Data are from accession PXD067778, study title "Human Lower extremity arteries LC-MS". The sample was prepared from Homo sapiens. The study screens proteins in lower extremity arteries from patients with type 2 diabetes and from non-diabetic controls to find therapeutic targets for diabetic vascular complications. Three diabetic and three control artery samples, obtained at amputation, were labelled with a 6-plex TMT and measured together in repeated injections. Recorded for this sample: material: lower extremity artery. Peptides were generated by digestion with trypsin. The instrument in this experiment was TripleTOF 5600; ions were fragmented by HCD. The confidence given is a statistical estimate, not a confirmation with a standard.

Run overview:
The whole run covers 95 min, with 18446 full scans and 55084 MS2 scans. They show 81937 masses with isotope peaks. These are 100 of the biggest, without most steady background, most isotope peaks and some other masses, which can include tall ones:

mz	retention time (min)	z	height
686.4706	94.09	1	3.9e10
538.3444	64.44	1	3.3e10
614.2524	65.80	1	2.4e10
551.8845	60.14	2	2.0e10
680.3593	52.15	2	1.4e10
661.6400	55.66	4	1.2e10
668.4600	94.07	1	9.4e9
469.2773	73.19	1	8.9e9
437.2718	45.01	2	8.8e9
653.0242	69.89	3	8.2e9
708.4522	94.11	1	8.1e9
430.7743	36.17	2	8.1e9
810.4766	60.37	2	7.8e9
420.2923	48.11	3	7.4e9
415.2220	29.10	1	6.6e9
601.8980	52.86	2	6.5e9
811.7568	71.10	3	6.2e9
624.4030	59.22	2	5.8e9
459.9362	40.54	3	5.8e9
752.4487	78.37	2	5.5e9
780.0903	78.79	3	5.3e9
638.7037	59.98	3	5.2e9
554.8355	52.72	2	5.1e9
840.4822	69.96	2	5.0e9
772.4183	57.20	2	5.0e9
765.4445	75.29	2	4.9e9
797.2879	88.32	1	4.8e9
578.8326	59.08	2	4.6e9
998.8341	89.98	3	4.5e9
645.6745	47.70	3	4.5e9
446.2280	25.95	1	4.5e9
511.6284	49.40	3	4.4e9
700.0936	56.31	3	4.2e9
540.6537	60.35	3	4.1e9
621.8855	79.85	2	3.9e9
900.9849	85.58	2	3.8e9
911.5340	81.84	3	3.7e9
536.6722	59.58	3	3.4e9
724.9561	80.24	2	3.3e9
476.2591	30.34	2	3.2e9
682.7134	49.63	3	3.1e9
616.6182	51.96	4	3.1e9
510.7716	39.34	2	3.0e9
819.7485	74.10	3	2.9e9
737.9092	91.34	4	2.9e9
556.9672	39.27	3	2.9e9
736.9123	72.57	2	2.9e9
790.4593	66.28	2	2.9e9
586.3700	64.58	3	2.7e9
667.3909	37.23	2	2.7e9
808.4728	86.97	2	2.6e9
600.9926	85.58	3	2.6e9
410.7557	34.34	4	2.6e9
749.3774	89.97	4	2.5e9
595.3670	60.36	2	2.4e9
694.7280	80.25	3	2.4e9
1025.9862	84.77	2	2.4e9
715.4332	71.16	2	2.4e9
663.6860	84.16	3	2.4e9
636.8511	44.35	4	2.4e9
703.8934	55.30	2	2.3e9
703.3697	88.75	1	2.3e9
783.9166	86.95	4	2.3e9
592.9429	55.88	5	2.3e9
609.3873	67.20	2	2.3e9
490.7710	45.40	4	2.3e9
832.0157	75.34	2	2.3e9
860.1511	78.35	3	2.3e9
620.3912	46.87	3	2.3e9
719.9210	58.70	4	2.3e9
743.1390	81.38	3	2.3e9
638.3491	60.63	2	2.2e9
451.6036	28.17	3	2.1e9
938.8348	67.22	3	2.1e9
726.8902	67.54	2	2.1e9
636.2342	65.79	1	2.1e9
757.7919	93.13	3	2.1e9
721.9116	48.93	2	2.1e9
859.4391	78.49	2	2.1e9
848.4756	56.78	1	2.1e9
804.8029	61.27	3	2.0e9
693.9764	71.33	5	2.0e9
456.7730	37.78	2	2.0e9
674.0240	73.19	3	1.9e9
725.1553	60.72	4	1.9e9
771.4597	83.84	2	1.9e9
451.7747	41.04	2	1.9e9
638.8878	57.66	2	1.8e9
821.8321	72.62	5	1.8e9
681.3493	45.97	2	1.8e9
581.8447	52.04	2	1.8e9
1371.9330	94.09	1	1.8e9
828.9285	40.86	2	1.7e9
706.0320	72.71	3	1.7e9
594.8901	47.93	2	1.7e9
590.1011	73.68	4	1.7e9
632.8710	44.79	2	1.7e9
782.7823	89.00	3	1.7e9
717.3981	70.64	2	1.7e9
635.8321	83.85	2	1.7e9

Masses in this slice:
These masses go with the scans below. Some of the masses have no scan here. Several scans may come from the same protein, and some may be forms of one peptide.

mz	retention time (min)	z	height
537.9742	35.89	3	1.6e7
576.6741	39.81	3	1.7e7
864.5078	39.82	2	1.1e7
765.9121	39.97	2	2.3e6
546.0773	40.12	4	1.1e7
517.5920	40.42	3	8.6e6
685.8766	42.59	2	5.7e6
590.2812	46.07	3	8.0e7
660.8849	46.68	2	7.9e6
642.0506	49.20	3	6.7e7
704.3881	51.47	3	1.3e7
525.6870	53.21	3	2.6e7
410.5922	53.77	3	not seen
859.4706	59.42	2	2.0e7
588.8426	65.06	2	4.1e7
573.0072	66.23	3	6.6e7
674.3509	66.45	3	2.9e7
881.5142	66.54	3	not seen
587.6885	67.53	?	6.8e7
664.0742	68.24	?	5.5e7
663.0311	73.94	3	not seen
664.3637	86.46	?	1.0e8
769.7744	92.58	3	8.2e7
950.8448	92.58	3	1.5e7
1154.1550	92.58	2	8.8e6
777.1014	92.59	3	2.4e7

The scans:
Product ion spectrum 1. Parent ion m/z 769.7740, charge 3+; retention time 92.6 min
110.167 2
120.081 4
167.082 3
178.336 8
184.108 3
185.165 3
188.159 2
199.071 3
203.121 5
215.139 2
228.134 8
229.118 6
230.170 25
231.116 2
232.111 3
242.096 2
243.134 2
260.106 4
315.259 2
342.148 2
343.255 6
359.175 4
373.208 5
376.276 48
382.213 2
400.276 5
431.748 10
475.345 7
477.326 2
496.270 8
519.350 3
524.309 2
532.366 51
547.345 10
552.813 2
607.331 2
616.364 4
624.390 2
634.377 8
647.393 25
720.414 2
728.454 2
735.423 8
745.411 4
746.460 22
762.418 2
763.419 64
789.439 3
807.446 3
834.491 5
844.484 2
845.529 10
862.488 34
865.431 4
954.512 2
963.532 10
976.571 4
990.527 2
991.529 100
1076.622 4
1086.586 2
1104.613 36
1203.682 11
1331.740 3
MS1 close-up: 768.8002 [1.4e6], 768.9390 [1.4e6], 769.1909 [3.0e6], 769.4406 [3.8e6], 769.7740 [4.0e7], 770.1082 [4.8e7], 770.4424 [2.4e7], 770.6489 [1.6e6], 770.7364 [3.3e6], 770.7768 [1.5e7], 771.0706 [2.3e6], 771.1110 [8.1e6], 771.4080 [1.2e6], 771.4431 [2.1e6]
Ion assignments: immonium F at 120.08, internal MV-28 at 203.12, internal EL-28 at 215.14, internal VQ at 228.13, internal EV at 229.12, tag ion at 230.17, internal MV at 231.12, internal QM-28 at 232.11, internal EL at 243.13, internal QM at 260.11, a1 at 315.26, b1 at 343.26, internal VQM at 359.18, y1 at 376.28, b2 at 400.28, y2 at 475.35, a3 at 519.35, y3 at 532.37, b3 at 547.35, y8^2 at 552.81, b4-18 at 616.36, b4 at 634.38, y4 at 647.39, y5-18 at 728.45, a5 at 735.42, b5-18 at 745.41, y5 at 746.46, b5 at 763.42, a6 at 834.49, b6-18 at 844.48, y6 at 845.53, b6 at 862.49, a7 at 963.53, y7 at 976.57, b7 at 991.53, a8 at 1076.62, b8 at 1104.61, b9 at 1203.68, b10 at 1331.74
Hits: {"[TMT6plex]-LGFSEVELVQMVVDGVK[TMT6plex]": "99%"}

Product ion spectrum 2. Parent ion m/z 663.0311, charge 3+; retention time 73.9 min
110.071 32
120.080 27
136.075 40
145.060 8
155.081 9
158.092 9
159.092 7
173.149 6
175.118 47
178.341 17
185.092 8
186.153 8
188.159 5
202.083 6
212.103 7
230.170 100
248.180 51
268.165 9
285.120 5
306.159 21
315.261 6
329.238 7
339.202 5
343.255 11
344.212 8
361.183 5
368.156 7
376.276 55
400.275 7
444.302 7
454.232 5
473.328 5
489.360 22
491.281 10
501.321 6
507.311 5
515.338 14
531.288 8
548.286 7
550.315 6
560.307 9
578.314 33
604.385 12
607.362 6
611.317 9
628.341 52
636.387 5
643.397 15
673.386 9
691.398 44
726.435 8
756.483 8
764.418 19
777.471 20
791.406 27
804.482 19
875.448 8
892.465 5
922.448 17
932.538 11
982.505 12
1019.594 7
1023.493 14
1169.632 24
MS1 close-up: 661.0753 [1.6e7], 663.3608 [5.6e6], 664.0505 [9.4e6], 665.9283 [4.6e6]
Ion assignments: immonium F at 120.08, immonium Y at 136.08, tag ion at 230.17, b1 at 344.21, y1 at 376.28, y2 at 489.36, b2 at 491.28, a3 at 550.32, b3-18 at 560.31, b3 at 578.31, y3 at 604.39, b4-18 at 673.39, b4 at 691.40, y4 at 764.42, b5 at 804.48, y5-17 at 875.45, b6 at 932.54
Hits: {"[TMT6plex]-NFSLLQYQC[Carbamidomethyl]DLK[TMT6plex]": "99%"}
Likely co-fragmented peptide: [TMT6plex]-ITGYLLEMR (2+, m/z 662.88): y1 at 175.12, y2 at 306.16, b2 at 444.30, b3 at 501.32, y4 at 548.29, b5 at 777.47, y8 at 982.51, b7 at 1019.59

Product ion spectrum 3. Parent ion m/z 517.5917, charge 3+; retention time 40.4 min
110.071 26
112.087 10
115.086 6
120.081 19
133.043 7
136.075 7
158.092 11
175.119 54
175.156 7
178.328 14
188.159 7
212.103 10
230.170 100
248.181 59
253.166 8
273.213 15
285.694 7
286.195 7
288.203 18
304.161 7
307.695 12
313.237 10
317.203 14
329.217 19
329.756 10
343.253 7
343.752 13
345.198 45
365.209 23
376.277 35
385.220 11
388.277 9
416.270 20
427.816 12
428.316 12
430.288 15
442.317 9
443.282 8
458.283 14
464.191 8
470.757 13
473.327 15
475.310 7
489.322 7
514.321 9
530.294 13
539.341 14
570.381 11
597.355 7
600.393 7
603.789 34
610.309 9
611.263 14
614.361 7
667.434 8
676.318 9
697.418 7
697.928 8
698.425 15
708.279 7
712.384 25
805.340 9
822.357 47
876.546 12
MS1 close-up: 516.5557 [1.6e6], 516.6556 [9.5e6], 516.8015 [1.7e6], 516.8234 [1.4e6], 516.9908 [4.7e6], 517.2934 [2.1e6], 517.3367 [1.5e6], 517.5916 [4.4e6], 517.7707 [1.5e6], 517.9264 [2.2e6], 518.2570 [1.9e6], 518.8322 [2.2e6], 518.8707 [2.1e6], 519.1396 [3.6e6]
Ion assignments: immonium R-17 at 112.09, immonium F at 120.08, immonium C(cam) at 133.04, y1-17 at 158.09, y1 at 175.12, tag ion at 230.17, y2 at 304.16, b3^2 at 307.70, a1 at 317.20, b1 at 345.20, b4^2 at 365.21, internal IRD at 385.22, a2 at 430.29, b2 at 458.28, y3 at 464.19, b6^2 at 470.76, b3-17 at 597.36, y9^2 at 603.79, y4 at 611.26, y5-17 at 708.28, b4-17 at 712.38, y6 at 822.36
Hits: {"[TMT6plex]-DIRDPNFC[Carbamidomethyl]ER": "99%"}

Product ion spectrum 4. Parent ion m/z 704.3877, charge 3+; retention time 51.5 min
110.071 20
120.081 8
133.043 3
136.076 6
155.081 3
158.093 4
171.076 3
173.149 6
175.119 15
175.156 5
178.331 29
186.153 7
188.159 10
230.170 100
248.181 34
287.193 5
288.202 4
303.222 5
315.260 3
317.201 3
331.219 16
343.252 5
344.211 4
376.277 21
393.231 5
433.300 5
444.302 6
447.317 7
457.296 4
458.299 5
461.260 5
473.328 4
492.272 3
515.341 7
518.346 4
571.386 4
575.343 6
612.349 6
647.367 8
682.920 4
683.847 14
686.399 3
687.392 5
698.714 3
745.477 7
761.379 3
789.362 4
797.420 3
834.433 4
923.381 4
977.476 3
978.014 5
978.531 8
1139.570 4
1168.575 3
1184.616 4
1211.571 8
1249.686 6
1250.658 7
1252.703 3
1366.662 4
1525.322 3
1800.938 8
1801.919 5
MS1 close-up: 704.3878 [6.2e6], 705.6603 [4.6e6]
Ion assignments: tag ion at 230.17, a1 at 303.22, b1 at 331.22, y1 at 376.28, b2 at 444.30, y2 at 447.32, y7^2 at 492.27, b3 at 515.34, y3 at 518.35, prec-17^3 at 698.71, y5 at 745.48, y14^2 at 834.43, y9 at 1184.62, b11 at 1366.66
Hits: {"[TMT6plex]-TIAQGNLSNTDVQAAK[TMT6plex] and a sodium ion in place of a proton (+21.982 Da), position not fixed by the fragments": "90%"}

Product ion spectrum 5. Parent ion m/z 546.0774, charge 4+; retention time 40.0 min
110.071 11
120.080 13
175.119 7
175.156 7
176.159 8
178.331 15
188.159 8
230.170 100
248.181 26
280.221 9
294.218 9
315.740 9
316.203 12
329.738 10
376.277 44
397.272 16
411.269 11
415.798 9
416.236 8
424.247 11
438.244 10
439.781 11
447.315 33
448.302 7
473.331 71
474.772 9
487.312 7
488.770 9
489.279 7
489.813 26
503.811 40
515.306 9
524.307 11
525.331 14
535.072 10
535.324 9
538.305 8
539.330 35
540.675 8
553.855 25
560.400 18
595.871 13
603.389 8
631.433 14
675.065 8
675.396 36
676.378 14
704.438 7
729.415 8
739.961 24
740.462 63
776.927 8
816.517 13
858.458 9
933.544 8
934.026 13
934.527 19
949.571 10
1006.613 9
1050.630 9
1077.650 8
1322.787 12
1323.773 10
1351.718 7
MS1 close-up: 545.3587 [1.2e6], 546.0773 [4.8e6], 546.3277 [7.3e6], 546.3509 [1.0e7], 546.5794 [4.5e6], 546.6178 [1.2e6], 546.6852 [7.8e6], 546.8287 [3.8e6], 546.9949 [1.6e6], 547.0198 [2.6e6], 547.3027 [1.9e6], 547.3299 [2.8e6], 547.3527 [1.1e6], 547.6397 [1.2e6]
Ion assignments: immonium F at 120.08, tag ion at 230.17, y1 at 376.28, y3^2 at 415.80, b6^2 at 438.24, y2 at 473.33, b7^2 at 488.77, b8^2 at 538.31, y5^2 at 553.86, y6^2 at 603.39, b5-17 at 729.42, b6-17 at 858.46, b10 at 1351.72
Hits: {"[TMT6plex]-TRTGTETVFEK[TMT6plex]PK[TMT6plex]": "99%"}
Likely co-fragmented peptide: [TMT6plex]-K[TMT6plex]AYGQALAK[TMT6plex] (3+, m/z 546.35): y2 at 447.32, y3 at 560.40, y4 at 631.43, y6 at 816.52, b5 at 1006.61, b6 at 1077.65

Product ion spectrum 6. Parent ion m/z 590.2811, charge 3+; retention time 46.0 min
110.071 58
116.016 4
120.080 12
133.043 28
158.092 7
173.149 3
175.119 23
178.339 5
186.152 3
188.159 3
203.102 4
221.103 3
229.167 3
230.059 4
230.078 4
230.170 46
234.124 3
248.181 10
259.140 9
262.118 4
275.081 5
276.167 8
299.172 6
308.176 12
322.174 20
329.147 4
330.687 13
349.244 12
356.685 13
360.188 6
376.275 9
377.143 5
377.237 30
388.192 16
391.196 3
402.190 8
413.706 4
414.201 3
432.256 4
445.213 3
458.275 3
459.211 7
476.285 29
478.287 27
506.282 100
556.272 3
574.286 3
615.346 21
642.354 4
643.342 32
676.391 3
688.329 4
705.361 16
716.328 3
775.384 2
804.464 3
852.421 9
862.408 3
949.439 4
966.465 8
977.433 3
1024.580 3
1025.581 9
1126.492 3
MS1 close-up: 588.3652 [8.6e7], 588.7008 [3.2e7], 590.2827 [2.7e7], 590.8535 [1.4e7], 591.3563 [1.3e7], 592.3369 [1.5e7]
Ion assignments: immonium H at 110.07, immonium F at 120.08, immonium C(cam) at 133.04, y1-17 at 158.09, y1 at 175.12, internal TT at 203.10, internal ND at 230.08, tag ion at 230.17, internal NF-28 at 234.12, y2-17 at 259.14, internal NF at 262.12, internal C[Carbamidomethyl]N at 275.08, y2 at 276.17, b3^2 at 322.17, internal NDV at 329.15, a1 at 349.24, y3-17 at 360.19, b1 at 377.24, b4^2 at 402.19, y4-18 at 458.28, b5^2 at 459.21, y4 at 476.29, a2 at 478.29, b2 at 506.28, y5-17 at 574.29, a3 at 615.35, b3 at 643.34, y6-17 at 688.33, y7 at 852.42, y8-17 at 949.44, y8 at 966.47, y9 at 1126.49
Hits: {"[TMT6plex]-FEHC[Carbamidomethyl]NFNDVTTR": "99%"}

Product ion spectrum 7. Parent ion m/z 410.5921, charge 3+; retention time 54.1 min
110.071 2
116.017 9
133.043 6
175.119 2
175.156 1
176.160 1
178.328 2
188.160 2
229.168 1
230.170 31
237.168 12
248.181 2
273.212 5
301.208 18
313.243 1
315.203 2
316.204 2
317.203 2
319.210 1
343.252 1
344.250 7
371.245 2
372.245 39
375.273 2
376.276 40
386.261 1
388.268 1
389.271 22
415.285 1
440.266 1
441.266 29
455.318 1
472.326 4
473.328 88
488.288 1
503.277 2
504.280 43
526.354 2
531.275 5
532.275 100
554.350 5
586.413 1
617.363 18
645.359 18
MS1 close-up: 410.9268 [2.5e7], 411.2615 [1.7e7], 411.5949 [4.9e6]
Ion assignments: -
Hits: no reliable match

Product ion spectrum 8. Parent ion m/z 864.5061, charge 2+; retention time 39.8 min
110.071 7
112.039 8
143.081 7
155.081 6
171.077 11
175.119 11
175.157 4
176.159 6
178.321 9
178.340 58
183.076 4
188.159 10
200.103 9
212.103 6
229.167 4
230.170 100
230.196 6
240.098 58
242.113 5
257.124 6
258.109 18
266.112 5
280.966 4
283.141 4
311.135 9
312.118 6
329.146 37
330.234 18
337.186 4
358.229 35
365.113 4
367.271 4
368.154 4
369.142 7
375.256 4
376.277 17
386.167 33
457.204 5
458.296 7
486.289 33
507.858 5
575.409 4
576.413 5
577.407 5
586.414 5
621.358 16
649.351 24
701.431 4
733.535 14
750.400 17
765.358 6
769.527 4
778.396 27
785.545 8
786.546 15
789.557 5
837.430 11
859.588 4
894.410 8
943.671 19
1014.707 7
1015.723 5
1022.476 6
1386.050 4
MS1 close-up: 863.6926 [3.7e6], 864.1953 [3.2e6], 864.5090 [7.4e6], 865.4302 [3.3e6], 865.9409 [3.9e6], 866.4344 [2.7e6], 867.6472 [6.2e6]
Ion assignments: internal AGA at 200.10, tag ion at 230.17, b2-18 at 240.10, internal QAG at 257.12, b2 at 258.11, b3-18 at 311.14, b3-17 at 312.12, b3 at 329.15, b4-18 at 368.15, b4-17 at 369.14, y1 at 376.28, b4 at 386.17, b5 at 457.20, y2 at 733.54, y4 at 943.67, y5 at 1014.71
Hits: {"[Acetyl]-SQAGAQEAPIK[TMT6plex]K[TMT6plex]": "99%"}

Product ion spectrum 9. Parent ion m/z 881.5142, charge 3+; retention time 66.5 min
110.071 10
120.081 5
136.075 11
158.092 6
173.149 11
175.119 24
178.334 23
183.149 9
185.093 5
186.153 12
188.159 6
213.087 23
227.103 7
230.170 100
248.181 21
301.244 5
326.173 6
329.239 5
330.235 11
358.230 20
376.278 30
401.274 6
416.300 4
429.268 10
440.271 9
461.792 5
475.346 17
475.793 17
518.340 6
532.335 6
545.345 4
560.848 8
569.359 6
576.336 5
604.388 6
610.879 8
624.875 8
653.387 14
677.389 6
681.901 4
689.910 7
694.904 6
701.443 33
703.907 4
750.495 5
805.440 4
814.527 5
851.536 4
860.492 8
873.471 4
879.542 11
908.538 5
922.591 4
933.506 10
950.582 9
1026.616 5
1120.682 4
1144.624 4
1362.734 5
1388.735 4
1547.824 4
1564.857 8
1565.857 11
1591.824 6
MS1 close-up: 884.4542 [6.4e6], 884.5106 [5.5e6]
Ion assignments: immonium Y at 136.08, tag ion at 230.17, internal IPD at 326.17, y1 at 376.28, b3^2 at 440.27, y2 at 475.35, b4^2 at 475.79, b5^2 at 532.34, b6^2 at 560.85, y3 at 604.39, b7^2 at 624.88, b8^2 at 653.39, b9-18^2 at 694.90, y4 at 701.44, b9^2 at 703.91, b2 at 750.50, y5 at 814.53, a3 at 851.54, b3 at 879.54, b4 at 950.58, y7 at 1026.62, b6 at 1120.68
Hits: {"[TMT6plex]-YK[TMT6plex]EAIGQGTPIPDLPEVK[TMT6plex]": "99%"}

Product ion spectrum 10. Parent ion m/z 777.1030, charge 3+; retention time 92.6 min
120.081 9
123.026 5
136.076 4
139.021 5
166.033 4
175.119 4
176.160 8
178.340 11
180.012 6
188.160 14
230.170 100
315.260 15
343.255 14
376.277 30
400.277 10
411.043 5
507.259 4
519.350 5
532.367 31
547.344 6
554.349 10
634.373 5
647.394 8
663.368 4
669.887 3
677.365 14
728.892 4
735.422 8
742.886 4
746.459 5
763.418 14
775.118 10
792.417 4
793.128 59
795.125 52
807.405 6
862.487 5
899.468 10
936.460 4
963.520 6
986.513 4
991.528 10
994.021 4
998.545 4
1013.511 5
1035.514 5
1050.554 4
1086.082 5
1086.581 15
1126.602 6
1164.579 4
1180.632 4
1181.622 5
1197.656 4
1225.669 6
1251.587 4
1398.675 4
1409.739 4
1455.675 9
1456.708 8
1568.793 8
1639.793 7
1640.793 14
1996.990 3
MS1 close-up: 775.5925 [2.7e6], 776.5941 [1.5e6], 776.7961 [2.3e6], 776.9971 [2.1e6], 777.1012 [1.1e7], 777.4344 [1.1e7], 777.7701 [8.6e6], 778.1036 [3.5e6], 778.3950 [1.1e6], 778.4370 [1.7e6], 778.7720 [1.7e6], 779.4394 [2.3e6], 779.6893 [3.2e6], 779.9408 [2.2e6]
Ion assignments: -
Hits: no peptide assigned

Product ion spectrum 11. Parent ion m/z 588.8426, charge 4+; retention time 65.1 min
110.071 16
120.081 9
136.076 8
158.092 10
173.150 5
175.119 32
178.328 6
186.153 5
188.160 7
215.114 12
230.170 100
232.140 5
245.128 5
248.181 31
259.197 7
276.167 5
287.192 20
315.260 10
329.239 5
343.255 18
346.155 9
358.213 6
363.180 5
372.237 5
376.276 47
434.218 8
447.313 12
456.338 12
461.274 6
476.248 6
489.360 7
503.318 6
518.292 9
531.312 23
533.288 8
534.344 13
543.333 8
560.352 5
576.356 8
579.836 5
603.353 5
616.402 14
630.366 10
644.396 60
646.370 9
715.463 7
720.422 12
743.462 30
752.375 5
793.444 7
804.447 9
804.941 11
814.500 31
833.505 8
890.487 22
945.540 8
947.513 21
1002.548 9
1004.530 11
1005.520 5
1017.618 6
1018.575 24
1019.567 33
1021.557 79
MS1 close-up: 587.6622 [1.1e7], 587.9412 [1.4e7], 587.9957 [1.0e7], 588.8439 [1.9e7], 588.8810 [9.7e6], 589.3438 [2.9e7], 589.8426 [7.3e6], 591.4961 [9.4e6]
Ion assignments: immonium H at 110.07, tag ion at 230.17, a1 at 315.26, b1 at 343.26, y1 at 376.28, y2 at 447.31, b2 at 456.34, b6^2 at 461.27, b7^2 at 518.29, y3 at 576.36, y15^2 at 947.51
Hits: {"[TMT6plex]-ILEAHQNVAQMPLVEAK[TMT6plex] selected as M+3": "99%"}

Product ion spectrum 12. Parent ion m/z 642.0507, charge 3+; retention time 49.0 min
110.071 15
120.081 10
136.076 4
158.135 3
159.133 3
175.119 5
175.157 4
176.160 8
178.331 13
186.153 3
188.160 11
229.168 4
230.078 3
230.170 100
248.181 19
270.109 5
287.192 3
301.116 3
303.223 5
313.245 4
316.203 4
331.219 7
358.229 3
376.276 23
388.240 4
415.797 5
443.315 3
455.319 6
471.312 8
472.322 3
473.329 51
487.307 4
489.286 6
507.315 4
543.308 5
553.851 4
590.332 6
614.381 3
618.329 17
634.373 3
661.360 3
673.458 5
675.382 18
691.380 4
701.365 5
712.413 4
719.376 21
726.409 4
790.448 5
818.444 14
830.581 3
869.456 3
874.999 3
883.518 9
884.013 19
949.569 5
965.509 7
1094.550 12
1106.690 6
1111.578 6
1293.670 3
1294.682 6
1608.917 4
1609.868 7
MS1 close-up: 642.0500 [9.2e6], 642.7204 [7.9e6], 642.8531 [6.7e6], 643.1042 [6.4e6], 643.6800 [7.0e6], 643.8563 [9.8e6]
Relative to scan 5, this peptide measures about 257.15 Da lighter. The peaks in common include scan 5's y1, y2, y3^2 and y5^2. Moved by the same mass: that scan's b10 to 1094.55 (b8 here).
Ion assignments: immonium F at 120.08, tag ion at 230.17, a1 at 303.22, b1 at 331.22, y1 at 376.28, b2 at 388.24, y3^2 at 415.80, y2-18 at 455.32, y4-18^2 at 471.31, y2 at 473.33, b3 at 489.29, y5^2 at 553.85, a4 at 590.33, b4 at 618.33, internal FEK[TMT6plex] at 634.37, a5 at 691.38, b5-18 at 701.37, b5 at 719.38, b9^2 at 726.41, a6 at 790.45, b6 at 818.44, y3 at 830.58, b7 at 965.51, b8 at 1094.55, y5 at 1106.69
Hits: {"[TMT6plex]-TGTETVFEK[TMT6plex]PK[TMT6plex]": "99%"}

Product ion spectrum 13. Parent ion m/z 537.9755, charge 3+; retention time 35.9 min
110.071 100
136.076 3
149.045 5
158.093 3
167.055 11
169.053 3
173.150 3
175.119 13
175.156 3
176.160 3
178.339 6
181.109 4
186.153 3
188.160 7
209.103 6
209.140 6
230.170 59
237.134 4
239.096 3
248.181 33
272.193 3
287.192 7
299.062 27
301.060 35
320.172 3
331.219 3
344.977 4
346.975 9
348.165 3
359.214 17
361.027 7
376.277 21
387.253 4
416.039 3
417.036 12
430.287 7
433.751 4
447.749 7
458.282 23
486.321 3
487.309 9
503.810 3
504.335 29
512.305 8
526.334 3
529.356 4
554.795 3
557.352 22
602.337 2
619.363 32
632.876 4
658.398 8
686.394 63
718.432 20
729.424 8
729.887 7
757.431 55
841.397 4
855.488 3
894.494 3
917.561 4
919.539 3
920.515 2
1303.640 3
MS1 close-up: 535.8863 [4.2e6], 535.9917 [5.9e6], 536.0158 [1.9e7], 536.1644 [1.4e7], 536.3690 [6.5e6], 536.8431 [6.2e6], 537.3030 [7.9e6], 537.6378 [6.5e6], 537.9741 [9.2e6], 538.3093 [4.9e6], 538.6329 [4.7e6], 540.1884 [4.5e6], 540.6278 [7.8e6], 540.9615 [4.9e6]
Ion assignments: immonium H at 110.07, internal AH-28 at 181.11, internal AH at 209.10, internal HV-28 at 209.14, tag ion at 230.17, internal HV at 237.13, a1 at 331.22, b1 at 359.21, y1 at 376.28, a2 at 430.29, b6^2 at 447.75, b2 at 458.28, y2-18 at 486.32, y2-17 at 487.31, y2 at 504.34, a3 at 529.36, b8^2 at 554.80, b3 at 557.35, y3-17 at 602.34, y3 at 619.36, a4 at 658.40, b4 at 686.39, y4 at 718.43, b5 at 757.43, y5 at 855.49, b6 at 894.49
Hits: {"[TMT6plex]-EVVEAHVDQK[TMT6plex]": "99%"}

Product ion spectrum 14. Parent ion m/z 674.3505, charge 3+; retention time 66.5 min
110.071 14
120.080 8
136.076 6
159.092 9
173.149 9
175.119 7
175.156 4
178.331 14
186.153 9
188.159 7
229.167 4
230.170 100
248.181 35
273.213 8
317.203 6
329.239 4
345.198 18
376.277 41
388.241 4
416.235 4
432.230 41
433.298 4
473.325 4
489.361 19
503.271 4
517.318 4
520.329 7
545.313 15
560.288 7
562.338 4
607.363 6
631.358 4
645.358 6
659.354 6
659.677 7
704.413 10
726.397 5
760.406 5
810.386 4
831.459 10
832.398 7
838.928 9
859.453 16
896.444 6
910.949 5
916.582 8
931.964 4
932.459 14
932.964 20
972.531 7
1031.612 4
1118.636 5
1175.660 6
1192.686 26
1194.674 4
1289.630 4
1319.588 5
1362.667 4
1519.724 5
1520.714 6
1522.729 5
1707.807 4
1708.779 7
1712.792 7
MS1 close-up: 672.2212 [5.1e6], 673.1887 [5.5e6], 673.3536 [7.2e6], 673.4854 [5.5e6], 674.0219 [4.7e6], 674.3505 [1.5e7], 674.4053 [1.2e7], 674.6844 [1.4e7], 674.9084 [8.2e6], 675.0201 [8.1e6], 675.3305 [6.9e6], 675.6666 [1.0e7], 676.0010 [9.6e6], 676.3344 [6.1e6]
Ion assignments: immonium Y at 136.08, y1 at 175.12, tag ion at 230.17, a1 at 317.20, b1 at 345.20, a3 at 517.32, b3 at 545.31, a4 at 631.36, b4 at 659.35, y15^2 at 838.93, y8 at 932.46
Hits: {"[TMT6plex]-DLSNLPYGDLTEIGER": "90%"}

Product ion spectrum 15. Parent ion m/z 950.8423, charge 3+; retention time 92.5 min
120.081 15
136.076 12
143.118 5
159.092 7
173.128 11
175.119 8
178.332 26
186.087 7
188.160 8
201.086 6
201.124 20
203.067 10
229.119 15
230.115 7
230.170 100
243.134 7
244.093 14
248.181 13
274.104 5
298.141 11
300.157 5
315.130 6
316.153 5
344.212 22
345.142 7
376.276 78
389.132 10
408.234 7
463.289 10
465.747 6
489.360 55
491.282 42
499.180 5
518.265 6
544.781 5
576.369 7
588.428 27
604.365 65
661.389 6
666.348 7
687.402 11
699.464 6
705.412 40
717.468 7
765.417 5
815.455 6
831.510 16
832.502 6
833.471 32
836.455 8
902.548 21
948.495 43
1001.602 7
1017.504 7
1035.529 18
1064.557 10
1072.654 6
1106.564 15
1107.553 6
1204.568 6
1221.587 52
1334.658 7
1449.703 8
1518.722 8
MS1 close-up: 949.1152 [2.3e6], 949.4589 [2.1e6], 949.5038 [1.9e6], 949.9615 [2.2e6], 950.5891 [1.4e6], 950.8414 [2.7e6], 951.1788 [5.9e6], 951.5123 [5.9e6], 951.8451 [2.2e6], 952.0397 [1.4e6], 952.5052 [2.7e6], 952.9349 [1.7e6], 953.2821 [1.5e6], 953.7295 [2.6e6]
Ion assignments: immonium F at 120.08, internal SI-28 at 173.13, internal AN at 186.09, internal EA at 201.09, internal SI at 201.12, internal DS at 203.07, internal DL at 229.12, internal TQ at 230.12, tag ion at 230.17, internal IE at 243.13, internal QD at 244.09, internal DSA at 274.10, internal ADL at 300.16, internal ANE at 315.13, b1 at 344.21, internal TQD at 345.14, y1 at 376.28, internal DSAD at 389.13, a2 at 463.29, y2 at 489.36, b2 at 491.28, a3 at 576.37, y3 at 588.43, b3 at 604.37, b4-18 at 687.40, y4-18 at 699.46, b4 at 705.41, y4 at 717.47, y5 at 831.51, b5 at 833.47, y6 at 902.55, b6 at 948.50, b7 at 1035.53, y18-18^2 at 1064.56, y8 at 1072.65, b8 at 1106.56, b9-17 at 1204.57, b9 at 1221.59, b11 at 1449.70, b12-18 at 1518.72
Hits: {"[TMT6plex]-NFLTQDSADLDSIEAVANEVLK[TMT6plex]": "99%"}

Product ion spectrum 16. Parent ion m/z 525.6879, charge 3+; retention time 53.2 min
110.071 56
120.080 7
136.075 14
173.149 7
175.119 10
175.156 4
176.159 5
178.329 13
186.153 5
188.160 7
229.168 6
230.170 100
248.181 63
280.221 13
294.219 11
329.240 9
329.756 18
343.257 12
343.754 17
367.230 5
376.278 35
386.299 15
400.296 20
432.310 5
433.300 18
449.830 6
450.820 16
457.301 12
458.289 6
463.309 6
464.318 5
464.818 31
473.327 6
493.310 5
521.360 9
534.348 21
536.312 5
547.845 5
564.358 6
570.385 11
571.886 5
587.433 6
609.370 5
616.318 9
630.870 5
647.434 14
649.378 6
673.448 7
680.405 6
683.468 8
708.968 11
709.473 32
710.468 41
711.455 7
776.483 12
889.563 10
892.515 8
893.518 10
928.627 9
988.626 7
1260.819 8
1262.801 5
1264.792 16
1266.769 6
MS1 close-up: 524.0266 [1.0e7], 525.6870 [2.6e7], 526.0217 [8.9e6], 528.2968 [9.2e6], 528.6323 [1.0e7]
Ion assignments: tag ion at 230.17, b1^2 at 294.22, b2^2 at 343.75, y1 at 376.28, b3^2 at 400.30, y2 at 433.30, b4^2 at 464.82, b5^2 at 521.36, y3 at 534.35, b6^2 at 571.89, b1 at 587.43, y4 at 647.43, y5 at 776.48, y6 at 889.56, b4 at 928.63, y7 at 988.63
Hits: {"[TMT6plex]-K[TMT6plex]VLELTGK[TMT6plex]": "99%"}

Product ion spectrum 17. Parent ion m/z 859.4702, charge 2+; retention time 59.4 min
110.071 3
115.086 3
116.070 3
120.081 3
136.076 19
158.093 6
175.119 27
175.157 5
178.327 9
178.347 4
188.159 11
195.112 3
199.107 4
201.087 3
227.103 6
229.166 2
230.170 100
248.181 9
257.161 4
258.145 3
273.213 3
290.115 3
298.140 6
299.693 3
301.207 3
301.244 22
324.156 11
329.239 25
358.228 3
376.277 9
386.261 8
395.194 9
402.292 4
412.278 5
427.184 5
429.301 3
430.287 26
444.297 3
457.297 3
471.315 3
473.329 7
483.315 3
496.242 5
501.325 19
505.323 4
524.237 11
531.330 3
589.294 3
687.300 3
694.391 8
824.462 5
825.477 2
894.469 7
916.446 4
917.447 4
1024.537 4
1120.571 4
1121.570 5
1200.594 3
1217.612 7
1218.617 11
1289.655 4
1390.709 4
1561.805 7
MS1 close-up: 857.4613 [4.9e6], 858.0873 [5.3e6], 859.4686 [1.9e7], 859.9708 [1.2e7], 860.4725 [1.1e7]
Ion assignments: immonium Y at 136.08, y1-17 at 158.09, y1 at 175.12, internal PP at 195.11, internal PE-28 at 199.11, internal EA at 201.09, internal PE at 227.10, tag ion at 230.17, y2-17 at 257.16, internal SGL at 258.15, internal PEA at 298.14, a1 at 301.24, internal PPE at 324.16, b1 at 329.24, internal APPE at 395.19, a2 at 402.29, b2-18 at 412.28, internal PEAE at 427.18, b2 at 430.29, y4 at 444.30, a3 at 473.33, b3-18 at 483.32, b3 at 501.33, internal PPEAE at 524.24, y5 at 531.33, internal PPEAEY at 687.30, y6 at 694.39, b6 at 824.46, y8 at 894.47, b8 at 1024.54, y10 at 1120.57, y10+i at 1121.57, y11-17 at 1200.59, y11 at 1217.61, y11+i at 1218.62
Hits: {"[TMT6plex]-VTAPPEAEYSGLVR": "99%"}

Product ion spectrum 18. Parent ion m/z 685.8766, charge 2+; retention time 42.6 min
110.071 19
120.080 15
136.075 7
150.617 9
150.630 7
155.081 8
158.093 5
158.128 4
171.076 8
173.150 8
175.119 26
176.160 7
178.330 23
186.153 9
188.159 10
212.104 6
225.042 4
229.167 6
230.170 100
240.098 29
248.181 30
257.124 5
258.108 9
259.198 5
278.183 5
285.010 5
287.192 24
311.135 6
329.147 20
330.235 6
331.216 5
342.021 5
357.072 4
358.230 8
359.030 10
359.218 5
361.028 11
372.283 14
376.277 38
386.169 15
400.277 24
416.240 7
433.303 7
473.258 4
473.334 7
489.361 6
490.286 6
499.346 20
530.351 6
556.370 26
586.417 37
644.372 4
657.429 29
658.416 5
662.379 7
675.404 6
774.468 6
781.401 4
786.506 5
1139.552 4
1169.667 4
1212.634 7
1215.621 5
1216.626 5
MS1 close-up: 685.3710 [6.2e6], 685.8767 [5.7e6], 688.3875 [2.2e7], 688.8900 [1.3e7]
Against scan 8, the neutral mass is about 357.26 Da lighter. Recurring here: that scan's b2, b3, b4 and y1. Shifted by that mass: that scan's y4 to 586.42 (y3 here).
Ion assignments: tag ion at 230.17, b2-18 at 240.10, internal QAG at 257.12, b2 at 258.11, b3-18 at 311.14, b3 at 329.15, y1 at 376.28, b4 at 386.17, y2 at 489.36, y3 at 586.42, y5 at 786.51
Hits: {"[Acetyl]-SQAGAQEAPIK[TMT6plex]": "99%"}

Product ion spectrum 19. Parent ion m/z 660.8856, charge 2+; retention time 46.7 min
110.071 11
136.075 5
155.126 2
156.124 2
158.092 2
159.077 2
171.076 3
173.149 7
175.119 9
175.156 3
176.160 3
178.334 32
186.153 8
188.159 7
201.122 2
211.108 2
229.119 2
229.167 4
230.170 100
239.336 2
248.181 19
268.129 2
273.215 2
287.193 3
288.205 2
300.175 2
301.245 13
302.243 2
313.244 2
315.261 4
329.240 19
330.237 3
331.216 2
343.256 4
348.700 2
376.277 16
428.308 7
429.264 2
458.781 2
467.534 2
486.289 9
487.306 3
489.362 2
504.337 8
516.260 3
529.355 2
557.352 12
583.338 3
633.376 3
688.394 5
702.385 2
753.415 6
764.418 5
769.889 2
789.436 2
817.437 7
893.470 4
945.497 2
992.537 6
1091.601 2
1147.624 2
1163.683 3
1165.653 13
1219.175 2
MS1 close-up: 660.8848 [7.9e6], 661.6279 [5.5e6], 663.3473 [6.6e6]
Ion assignments: tag ion at 230.17, a1 at 301.25, b1 at 329.24, y1 at 376.28, b2 at 428.31, y2-17 at 487.31, y2 at 504.34, a3 at 529.36, b3 at 557.35, y3 at 633.38, b4 at 688.39, y4 at 764.42, b5 at 817.44, y5 at 893.47, b6 at 945.50, y6 at 992.54
Hits: {"[TMT6plex]-VVEMEQK[TMT6plex]": "99%"}

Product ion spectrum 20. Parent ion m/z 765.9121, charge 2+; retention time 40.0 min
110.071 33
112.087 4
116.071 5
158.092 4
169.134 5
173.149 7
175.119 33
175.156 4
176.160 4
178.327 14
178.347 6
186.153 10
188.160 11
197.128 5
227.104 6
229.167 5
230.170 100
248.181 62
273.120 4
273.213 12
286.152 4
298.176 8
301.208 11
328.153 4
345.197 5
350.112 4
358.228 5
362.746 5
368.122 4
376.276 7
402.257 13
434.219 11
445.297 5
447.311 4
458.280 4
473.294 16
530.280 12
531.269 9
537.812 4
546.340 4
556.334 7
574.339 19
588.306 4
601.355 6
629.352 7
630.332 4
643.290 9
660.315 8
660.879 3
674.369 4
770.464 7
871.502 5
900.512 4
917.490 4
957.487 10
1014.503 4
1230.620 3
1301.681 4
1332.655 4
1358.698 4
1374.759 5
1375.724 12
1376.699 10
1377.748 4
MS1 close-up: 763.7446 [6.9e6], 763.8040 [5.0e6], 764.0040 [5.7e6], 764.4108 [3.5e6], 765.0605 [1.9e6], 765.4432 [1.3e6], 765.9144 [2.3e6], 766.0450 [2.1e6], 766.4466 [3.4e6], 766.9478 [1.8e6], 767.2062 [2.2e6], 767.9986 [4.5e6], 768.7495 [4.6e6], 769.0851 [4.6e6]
Ion assignments: immonium R-17 at 112.09, y1-17 at 158.09, y1 at 175.12, tag ion at 230.17, a1 at 273.21, y2-17 at 286.15, internal TPV at 298.18, b1 at 301.21, internal TPE at 328.15, b2 at 402.26, y3 at 434.22, a3 at 445.30, b3 at 473.29, b4-18 at 556.33, b4 at 574.34, y5-17 at 643.29, y5 at 660.32, b6 at 770.46, b7 at 871.50, y8 at 957.49, y11 at 1230.62
Hits: {"[TMT6plex]-ATATPVTPEMQR": "99%"}

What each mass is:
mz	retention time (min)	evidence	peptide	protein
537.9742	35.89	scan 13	[TMT6plex]-EVVEAHVDQK[TMT6plex]	GATD3
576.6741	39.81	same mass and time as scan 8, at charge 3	[Acetyl]-SQAGAQEAPIK[TMT6plex]K[TMT6plex]	MUSTN1
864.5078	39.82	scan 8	[Acetyl]-SQAGAQEAPIK[TMT6plex]K[TMT6plex]	MUSTN1
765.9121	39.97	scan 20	[TMT6plex]-ATATPVTPEMQR	NEB
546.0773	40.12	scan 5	[TMT6plex]-TRTGTETVFEK[TMT6plex]PK[TMT6plex]	MUSTN1
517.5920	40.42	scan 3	[TMT6plex]-DIRDPNFC[Carbamidomethyl]ER	LAMB1
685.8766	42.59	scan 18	[Acetyl]-SQAGAQEAPIK[TMT6plex]	MUSTN1
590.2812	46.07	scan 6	[TMT6plex]-FEHC[Carbamidomethyl]NFNDVTTR	CD59
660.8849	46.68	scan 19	[TMT6plex]-VVEMEQK[TMT6plex]	NEB
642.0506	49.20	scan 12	[TMT6plex]-TGTETVFEK[TMT6plex]PK[TMT6plex]	MUSTN1
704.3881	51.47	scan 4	[TMT6plex]-TIAQGNLSNTDVQAAK[TMT6plex] with a sodium ion in place of a proton (+21.982 Da); the site is not settled	UQCRC2
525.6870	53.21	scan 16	[TMT6plex]-K[TMT6plex]VLELTGK[TMT6plex]	GATD3
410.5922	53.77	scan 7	not assigned	-
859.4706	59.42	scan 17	[TMT6plex]-VTAPPEAEYSGLVR	ITGA5
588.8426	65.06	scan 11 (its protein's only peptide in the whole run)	[TMT6plex]-ILEAHQNVAQMPLVEAK[TMT6plex] selected as M+3	FERMT1 (rests on one peptide)
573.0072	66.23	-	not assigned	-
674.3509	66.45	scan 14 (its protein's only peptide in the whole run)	[TMT6plex]-DLSNLPYGDLTEIGER	ABCC12 (rests on one peptide)
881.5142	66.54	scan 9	[TMT6plex]-YK[TMT6plex]EAIGQGTPIPDLPEVK[TMT6plex]	NEB
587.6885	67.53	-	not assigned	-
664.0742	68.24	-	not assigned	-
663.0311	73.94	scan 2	[TMT6plex]-NFSLLQYQC[Carbamidomethyl]DLK[TMT6plex]	NEB
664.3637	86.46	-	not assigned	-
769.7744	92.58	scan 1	[TMT6plex]-LGFSEVELVQMVVDGVK[TMT6plex]	CKB
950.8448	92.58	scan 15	[TMT6plex]-NFLTQDSADLDSIEAVANEVLK[TMT6plex]	LAMB1
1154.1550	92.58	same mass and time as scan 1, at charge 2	[TMT6plex]-LGFSEVELVQMVVDGVK[TMT6plex]	CKB
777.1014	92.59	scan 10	not assigned	-

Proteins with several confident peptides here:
- Scans 2, 9, 19 and 20: 4 peptides of Nebulin (NEB, P20929). These scans cover residues 7814-7825, 7886-7903, 8172-8183 and 8336-8342 of its 8525 residues.
- Scans 3 and 15: 2 peptides of Laminin subunit beta-1 (LAMB1, P07942). These scans cover residues 388-397 and 1509-1530 of its 1786 residues.
- Scans 5, 8, 12 and 18: 4 peptides of Musculoskeletal embryonic nuclear protein 1 (MUSTN1, Q8IVN3). These scans cover residues 2-13 and 61-73 of its 82 residues.
- Scans 13 and 16: 2 peptides of Glutamine amidotransferase-like class 1 domain-containing protein 3, mitochondrial (GATD3, P0DPI2). These scans cover residues 224-233 and 261-268 of its 268 residues.